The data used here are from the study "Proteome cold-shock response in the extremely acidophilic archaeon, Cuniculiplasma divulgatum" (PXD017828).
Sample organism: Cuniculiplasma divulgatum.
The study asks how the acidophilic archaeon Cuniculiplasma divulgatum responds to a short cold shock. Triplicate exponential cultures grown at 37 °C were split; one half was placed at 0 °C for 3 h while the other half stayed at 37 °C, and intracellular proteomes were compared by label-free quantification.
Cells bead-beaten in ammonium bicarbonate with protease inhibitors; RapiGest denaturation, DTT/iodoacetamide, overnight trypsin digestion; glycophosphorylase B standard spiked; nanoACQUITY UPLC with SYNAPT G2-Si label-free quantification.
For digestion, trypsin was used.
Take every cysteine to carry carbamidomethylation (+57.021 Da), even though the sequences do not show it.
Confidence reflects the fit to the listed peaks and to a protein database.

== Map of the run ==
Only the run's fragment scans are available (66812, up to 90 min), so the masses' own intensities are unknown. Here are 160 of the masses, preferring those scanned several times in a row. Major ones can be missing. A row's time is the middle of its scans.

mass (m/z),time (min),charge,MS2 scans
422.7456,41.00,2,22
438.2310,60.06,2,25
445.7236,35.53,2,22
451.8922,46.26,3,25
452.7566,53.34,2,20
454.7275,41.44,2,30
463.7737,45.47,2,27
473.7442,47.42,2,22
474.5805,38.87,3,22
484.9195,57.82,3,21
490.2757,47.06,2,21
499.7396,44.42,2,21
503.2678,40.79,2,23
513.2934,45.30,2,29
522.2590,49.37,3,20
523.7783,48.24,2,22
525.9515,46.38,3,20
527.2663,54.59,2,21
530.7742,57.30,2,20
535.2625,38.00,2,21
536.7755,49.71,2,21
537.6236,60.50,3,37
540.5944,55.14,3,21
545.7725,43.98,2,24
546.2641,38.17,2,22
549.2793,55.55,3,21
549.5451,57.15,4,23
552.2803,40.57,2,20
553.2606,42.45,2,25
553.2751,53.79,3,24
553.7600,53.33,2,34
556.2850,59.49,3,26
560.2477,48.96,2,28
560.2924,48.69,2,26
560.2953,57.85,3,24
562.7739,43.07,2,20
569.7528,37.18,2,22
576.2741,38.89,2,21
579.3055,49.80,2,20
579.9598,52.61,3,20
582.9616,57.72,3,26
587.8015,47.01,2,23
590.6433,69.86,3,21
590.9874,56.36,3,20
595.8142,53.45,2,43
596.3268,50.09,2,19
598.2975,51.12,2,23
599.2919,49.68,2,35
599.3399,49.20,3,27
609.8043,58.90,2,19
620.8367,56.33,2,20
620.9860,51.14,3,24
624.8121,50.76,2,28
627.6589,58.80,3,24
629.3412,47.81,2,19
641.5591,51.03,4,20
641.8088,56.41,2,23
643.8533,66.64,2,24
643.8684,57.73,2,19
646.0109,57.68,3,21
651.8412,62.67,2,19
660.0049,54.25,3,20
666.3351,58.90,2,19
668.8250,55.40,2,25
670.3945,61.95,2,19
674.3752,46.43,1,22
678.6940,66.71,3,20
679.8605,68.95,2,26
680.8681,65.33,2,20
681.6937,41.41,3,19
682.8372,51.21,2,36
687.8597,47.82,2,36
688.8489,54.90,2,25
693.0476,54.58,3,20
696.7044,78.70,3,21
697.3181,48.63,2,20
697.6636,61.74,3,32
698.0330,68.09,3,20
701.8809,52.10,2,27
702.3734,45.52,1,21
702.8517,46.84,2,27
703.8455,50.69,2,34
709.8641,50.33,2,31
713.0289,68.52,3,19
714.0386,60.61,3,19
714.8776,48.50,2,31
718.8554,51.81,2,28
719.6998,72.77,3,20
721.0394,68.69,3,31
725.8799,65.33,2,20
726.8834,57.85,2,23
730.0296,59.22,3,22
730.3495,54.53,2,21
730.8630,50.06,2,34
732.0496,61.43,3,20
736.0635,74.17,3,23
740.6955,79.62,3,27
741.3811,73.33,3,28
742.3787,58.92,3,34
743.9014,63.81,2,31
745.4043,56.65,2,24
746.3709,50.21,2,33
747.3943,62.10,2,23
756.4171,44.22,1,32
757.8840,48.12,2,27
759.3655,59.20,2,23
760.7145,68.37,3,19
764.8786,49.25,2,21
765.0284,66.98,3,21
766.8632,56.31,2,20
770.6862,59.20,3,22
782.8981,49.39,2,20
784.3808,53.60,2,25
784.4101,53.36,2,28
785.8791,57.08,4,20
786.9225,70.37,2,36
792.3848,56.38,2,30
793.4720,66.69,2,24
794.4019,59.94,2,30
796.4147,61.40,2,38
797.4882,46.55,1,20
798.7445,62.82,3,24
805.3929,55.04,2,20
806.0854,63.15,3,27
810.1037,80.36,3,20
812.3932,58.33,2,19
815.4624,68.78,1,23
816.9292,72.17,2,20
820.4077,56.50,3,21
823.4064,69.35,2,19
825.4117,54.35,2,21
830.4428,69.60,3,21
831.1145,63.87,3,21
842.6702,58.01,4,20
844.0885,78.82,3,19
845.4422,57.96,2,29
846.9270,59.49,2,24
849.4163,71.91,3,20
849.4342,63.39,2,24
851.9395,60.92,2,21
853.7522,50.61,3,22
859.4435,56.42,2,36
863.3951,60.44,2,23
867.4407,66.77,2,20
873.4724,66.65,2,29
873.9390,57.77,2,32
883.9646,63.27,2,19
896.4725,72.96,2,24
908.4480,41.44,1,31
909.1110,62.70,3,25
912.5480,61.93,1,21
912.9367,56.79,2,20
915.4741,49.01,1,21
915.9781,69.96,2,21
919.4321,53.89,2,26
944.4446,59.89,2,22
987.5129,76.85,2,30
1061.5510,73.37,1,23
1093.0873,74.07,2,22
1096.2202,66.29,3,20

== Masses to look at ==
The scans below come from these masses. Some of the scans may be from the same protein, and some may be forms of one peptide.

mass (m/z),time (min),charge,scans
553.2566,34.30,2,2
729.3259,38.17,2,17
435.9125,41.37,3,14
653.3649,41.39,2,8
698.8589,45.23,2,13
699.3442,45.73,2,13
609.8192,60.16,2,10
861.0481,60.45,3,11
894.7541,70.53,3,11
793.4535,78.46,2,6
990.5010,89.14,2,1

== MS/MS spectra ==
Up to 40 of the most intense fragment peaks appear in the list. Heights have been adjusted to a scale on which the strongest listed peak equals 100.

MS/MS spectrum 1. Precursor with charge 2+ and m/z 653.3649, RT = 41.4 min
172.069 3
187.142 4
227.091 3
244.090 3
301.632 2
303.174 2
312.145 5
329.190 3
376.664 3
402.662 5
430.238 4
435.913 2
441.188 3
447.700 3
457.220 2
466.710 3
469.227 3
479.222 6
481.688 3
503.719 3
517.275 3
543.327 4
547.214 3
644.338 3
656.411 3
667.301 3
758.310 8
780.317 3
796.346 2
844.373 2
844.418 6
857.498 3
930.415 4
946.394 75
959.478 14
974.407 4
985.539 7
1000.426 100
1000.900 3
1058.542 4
Ranking:
1. LTPHGGIIVDQR, 0.90
Fragment annotation: 187.142 [a2], 303.174 [y2], 517.275 [y4], 857.498 [y8], 985.539 [b10-H2O]

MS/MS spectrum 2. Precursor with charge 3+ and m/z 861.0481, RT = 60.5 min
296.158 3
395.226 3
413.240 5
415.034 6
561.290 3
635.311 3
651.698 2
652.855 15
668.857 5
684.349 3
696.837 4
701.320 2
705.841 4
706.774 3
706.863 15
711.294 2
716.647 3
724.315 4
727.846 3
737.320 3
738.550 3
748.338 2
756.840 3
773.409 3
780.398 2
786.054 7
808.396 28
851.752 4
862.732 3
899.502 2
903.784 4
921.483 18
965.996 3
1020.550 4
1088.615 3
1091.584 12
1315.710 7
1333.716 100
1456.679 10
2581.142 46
Ranking:
1. VCTHNCEDICVMYDTGGPLAIR, 0.60
2. something unlisted, 0.40
Fragment annotation: 899.502 [y9], 2581.142 [prec]

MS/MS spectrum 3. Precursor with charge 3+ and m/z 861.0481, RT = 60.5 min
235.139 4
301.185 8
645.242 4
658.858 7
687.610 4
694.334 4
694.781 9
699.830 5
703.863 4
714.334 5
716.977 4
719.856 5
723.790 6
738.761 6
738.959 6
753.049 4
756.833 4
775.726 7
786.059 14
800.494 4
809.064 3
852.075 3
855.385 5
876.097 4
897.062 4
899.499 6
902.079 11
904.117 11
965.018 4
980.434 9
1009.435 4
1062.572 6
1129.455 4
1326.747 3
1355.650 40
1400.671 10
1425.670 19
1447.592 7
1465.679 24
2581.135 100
Ranking:
1. VCTHNCEDICVMYDTGGPLAIR, 0.60
2. something unlisted, 0.40
Fragment annotation: 645.242 [b10 2+], 694.781 [b11 2+], 855.385 [prec-NH3 3+], 899.499 [y9], 1062.572 [y10], 1129.455 [b9]

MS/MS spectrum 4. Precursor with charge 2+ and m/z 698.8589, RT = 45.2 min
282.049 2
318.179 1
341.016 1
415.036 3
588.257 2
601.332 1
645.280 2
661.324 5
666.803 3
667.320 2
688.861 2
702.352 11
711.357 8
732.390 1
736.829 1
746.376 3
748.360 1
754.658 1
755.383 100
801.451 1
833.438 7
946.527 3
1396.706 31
Ranking:
1. ETGYITSNGVEVK, 0.90
Fragment annotation: 732.390 [y7], 833.438 [y8], 946.527 [y9]

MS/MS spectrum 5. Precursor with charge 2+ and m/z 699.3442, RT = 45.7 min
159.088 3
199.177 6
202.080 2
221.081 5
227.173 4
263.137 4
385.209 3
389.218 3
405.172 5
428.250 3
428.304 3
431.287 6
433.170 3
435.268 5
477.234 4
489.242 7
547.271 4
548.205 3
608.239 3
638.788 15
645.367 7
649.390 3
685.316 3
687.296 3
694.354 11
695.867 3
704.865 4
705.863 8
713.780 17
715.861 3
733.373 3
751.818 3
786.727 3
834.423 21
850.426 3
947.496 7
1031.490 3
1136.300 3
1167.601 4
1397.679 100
Ranking:
1. ETGYITSN(deam)GVEVK, 0.45
2. something unlisted, 0.55
Fragment annotation: 433.170 [b4-H2O], 547.271 [y10-NH3 2+], 733.373 [y7], 834.423 [y8], 947.496 [y9], 1167.601 [y11], 1397.679 [prec]

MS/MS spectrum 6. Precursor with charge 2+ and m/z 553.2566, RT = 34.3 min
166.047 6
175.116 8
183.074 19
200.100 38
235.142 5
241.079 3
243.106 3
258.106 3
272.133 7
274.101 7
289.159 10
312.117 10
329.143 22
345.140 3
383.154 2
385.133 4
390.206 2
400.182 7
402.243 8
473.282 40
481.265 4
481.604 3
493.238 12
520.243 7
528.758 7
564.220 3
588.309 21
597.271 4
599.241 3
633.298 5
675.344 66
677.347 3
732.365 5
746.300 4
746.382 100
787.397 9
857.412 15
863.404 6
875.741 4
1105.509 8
Ranking:
1. NQMVQDTGGR, 0.90
Fragment annotation: 175.116 [y1], 243.106 [b2], 272.133 [y3-NH3], 289.159 [y3], 390.206 [y4], 633.298 [y6], 732.365 [y7], 863.404 [y8]

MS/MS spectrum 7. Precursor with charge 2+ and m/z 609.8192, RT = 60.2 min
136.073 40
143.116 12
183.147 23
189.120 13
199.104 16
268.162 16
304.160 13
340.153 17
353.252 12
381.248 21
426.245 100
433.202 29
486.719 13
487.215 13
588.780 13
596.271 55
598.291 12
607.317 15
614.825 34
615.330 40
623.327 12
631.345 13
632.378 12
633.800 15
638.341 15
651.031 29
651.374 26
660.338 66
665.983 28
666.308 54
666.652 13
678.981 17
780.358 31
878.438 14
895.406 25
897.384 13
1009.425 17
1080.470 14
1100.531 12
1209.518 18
Ranking: no peptide assigned

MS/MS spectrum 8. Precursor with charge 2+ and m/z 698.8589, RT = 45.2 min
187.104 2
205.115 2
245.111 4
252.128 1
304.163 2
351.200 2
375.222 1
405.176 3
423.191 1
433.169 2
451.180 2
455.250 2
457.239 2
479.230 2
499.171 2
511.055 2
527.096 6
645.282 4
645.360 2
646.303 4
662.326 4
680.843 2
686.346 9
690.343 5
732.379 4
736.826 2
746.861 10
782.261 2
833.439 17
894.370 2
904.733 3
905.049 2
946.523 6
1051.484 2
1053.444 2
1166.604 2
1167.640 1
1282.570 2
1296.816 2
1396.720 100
The same precursor as scan 4 and at about the same time. Recurring here: scan 4's y7, y8 and y9.
Ranking:
1. ETGYITSNGVEVK, 0.90
Fragment annotation: 375.222 [y3], 433.169 [b4-H2O], 451.180 [b4], 645.360 [y6], 690.343 [prec-NH3 2+], 732.379 [y7], 833.439 [y8], 946.523 [y9], 1166.604 [y11]

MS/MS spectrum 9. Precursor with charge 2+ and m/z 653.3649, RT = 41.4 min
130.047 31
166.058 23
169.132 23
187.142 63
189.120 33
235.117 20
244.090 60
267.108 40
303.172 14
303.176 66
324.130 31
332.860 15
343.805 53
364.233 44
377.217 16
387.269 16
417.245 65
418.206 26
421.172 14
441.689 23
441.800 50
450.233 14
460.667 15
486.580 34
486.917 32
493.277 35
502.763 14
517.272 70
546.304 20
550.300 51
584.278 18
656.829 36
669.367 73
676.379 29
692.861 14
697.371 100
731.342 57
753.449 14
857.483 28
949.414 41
Same precursor as scan 1 and at about the same time. Shared peaks include that scan's y2, y4 and y8.
Ranking:
1. LTPHGGIIVDQR, 0.99
Fragment annotation: 187.142 [a2], 303.176 [y2], 418.206 [y3], 493.277 [b10-H2O 2+], 517.272 [y4], 546.304 [y10 2+], 676.379 [b7], 857.483 [y8]

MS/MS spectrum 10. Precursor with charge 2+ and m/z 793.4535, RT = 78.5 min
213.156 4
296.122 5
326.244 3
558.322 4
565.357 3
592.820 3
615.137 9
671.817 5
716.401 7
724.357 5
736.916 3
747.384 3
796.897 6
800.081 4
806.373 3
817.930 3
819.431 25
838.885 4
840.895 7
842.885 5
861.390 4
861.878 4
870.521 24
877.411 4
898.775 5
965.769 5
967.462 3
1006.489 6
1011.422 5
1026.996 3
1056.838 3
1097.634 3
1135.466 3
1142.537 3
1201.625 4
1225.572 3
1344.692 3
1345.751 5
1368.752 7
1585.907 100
Ranking:
1. IVFENLPFPAIIGR, 0.90
Fragment annotation: 213.156 [b2], 716.401 [b6], 736.916 [y13 2+], 870.521 [y8], 1097.634 [y10], 1585.907 [prec]

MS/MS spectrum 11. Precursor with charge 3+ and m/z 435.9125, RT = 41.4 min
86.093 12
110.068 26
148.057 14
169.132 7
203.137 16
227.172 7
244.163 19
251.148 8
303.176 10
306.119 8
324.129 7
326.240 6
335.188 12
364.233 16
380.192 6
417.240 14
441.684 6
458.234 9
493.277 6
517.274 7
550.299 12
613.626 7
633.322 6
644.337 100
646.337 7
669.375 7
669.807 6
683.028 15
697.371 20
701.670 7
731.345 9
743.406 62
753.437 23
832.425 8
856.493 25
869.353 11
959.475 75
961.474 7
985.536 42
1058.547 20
Ranking:
1. LTPHGGIIVDQR, 0.60
2. something unlisted, 0.40
Fragment annotation: 303.176 [y2], 493.277 [b10-H2O 2+], 517.274 [y4], 985.536 [b10-H2O]

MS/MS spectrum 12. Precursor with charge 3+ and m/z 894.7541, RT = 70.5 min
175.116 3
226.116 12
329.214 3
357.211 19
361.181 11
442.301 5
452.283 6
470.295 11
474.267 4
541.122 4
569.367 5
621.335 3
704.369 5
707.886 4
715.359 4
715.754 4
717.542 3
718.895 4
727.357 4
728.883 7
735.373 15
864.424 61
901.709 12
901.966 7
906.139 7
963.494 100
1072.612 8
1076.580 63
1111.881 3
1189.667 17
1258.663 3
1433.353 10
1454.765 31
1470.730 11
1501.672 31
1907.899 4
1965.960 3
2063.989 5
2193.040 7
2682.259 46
Ranking:
1. GMTSIEGVFSGGDSTNMTHDLISAVR, 0.60
2. something unlisted, 0.40
Fragment annotation: 175.116 [y1], 1907.899 [y18], 2063.989 [y20], 2193.040 [y21], 2682.259 [prec]

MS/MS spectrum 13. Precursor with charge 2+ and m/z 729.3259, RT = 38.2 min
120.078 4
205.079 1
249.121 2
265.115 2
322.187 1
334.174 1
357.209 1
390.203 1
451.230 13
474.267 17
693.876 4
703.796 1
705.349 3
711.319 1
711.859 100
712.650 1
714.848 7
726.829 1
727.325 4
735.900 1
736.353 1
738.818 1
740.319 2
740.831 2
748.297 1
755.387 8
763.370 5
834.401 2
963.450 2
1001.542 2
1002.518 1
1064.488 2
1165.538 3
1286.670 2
Ranking:
1. EYTTEEATAEASR, 0.90
Fragment annotation: 265.115 [a2], 705.349 [y7], 834.401 [y8], 963.450 [y9], 1064.488 [y10], 1165.538 [y11]

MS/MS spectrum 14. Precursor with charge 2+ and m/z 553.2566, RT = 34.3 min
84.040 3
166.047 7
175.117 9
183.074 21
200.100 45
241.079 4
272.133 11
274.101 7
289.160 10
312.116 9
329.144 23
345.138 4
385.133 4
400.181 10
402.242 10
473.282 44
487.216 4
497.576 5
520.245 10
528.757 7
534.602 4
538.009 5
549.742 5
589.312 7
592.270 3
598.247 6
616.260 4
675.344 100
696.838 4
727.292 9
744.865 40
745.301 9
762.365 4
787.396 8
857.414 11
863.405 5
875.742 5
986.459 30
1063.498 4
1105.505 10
The same precursor as scan 6 and at about the same time. Recurring here: that scan's y1, y3 and y8.
Ranking:
1. NQMVQDTGGR, 0.90
Fragment annotation: 175.117 [y1], 272.133 [y3-NH3], 289.160 [y3], 487.216 [y5-H2O], 616.260 [y6-NH3], 863.405 [y8], 1105.505 [prec]

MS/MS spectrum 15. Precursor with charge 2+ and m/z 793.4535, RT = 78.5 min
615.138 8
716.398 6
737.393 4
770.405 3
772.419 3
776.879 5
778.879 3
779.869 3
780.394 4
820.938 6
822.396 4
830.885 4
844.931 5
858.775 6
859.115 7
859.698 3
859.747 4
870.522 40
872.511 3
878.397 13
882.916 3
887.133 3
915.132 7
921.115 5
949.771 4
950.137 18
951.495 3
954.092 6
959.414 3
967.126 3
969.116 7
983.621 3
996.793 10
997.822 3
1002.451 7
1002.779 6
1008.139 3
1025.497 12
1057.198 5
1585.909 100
Ranking:
1. IVFENLPFPAIIGR, 0.60
2. something unlisted, 0.40
Fragment annotation: 716.398 [b6], 870.522 [y8], 983.621 [y9], 1585.909 [prec]

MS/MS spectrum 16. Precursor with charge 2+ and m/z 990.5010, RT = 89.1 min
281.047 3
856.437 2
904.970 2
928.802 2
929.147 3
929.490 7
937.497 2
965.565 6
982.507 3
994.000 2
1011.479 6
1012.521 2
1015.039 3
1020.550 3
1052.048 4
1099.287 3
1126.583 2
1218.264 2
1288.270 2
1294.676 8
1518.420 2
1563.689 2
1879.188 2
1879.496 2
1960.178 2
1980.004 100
Ranking:
1. DGDIATLGILDYLNLMDK, 0.60
2. something unlisted, 0.40
Fragment annotation: 856.437 [b9], 1011.479 [y8], 1294.676 [y11], 1980.004 [prec]

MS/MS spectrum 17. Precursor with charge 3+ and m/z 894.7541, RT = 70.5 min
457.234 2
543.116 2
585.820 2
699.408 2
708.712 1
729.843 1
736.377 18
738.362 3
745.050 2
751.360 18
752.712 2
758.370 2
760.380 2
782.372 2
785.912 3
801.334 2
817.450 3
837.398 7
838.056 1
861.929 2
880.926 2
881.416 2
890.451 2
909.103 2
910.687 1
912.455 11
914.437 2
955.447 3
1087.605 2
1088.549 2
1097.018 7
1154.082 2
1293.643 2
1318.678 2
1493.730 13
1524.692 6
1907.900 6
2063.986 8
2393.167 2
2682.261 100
Ranking:
1. GMTSIEGVFSGGDSTNMTHDLISAVR, 0.60
2. something unlisted, 0.40
Fragment annotation: 837.398 [y16 2+], 880.926 [y17 2+], 1097.018 [y21 2+], 1907.900 [y18], 2063.986 [y20], 2393.167 [y23], 2682.261 [prec]

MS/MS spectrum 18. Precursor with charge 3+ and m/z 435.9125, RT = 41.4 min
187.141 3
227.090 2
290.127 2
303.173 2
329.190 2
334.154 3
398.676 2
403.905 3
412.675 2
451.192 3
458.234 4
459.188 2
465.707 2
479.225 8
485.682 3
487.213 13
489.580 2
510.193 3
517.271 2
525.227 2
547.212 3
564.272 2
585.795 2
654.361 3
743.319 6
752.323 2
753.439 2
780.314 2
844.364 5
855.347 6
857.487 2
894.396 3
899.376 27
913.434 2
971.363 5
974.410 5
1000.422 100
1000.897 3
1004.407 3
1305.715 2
Same neutral mass as scan 1, in a different charge state and at about the same time. The peaks in common include scan 1's y2, y4 and y8.
Ranking:
1. LTPHGGIIVDQR, 0.90
Fragment annotation: 187.141 [a2], 303.173 [y2], 517.271 [y4], 857.487 [y8]

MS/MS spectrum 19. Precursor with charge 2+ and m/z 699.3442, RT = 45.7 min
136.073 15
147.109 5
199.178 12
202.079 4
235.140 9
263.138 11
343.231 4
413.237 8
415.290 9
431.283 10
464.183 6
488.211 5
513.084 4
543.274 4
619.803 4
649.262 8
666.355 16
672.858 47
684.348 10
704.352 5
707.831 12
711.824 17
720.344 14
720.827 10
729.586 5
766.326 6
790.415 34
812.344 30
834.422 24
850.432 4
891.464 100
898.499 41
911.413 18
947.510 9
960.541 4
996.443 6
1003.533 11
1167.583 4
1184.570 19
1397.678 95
Ranking:
1. ETGYITSN(deam)GVEVK, 0.35
2. something unlisted, 0.65
Fragment annotation: 834.422 [y8], 947.510 [y9], 1167.583 [y11], 1397.678 [prec]

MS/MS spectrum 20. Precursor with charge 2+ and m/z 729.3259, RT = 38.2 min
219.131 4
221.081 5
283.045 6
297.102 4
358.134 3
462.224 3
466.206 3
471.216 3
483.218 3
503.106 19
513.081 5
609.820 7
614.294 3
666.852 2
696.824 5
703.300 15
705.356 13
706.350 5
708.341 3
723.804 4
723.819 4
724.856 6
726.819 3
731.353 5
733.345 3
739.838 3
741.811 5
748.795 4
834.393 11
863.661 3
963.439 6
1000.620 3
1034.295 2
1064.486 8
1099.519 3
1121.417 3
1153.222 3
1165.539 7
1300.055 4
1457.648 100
Same precursor as scan 13 and at about the same time. The peaks in common include scan 13's y7, y8, y9, y10 and y11.
Ranking:
1. EYTTEEATAEASR, 0.99
Fragment annotation: 462.224 [y4], 705.356 [y7], 834.393 [y8], 963.439 [y9], 1064.486 [y10], 1165.539 [y11], 1457.648 [prec]

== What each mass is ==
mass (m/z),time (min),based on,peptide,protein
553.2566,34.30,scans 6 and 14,NQMVQDTGGR,Oxidoreductase (A0A1N5SWW2)
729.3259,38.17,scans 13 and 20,EYTTEEATAEASR,Oxidoreductase (A0A1N5SWW2)
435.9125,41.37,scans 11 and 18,LTPHGGIIVDQR,Oxidoreductase (A0A1N5SWW2)
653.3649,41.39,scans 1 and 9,LTPHGGIIVDQR,Oxidoreductase (A0A1N5SWW2)
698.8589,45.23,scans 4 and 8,ETGYITSNGVEVK,Oxidoreductase (A0A1N5SWW2)
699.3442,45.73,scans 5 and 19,ETGYITSN(deam)GVEVK (only a guess),"Oxidoreductase (A0A1N5SWW2), if the peptide is right"
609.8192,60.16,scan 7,unlabelled,-
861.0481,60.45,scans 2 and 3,VCTHNCEDICVMYDTGGPLAIR (uncertain),"Oxidoreductase (A0A1N5SWW2), if the peptide is right"
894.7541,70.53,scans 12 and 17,GMTSIEGVFSGGDSTNMTHDLISAVR (uncertain),"Oxidoreductase (A0A1N5SWW2), if the peptide is right"
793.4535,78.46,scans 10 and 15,IVFENLPFPAIIGR,Oxidoreductase (A0A1N5SWW2)
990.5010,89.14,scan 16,DGDIATLGILDYLNLMDK (uncertain),"Oxidoreductase (A0A1N5SWW2), if the peptide is right"

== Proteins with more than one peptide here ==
- Scans 1, 4, 6, 8, 9, 10, 13, 14, 18 and 20: 5 peptides of Oxidoreductase (CPM_0352, A0A1N5SWW2). These scans cover residues 28-40, 75-88, 192-204, 350-359 and 400-411 of its 484 residues. Scans 2, 3, 5, 11, 12, 15, 16, 17 and 19 may belong here too.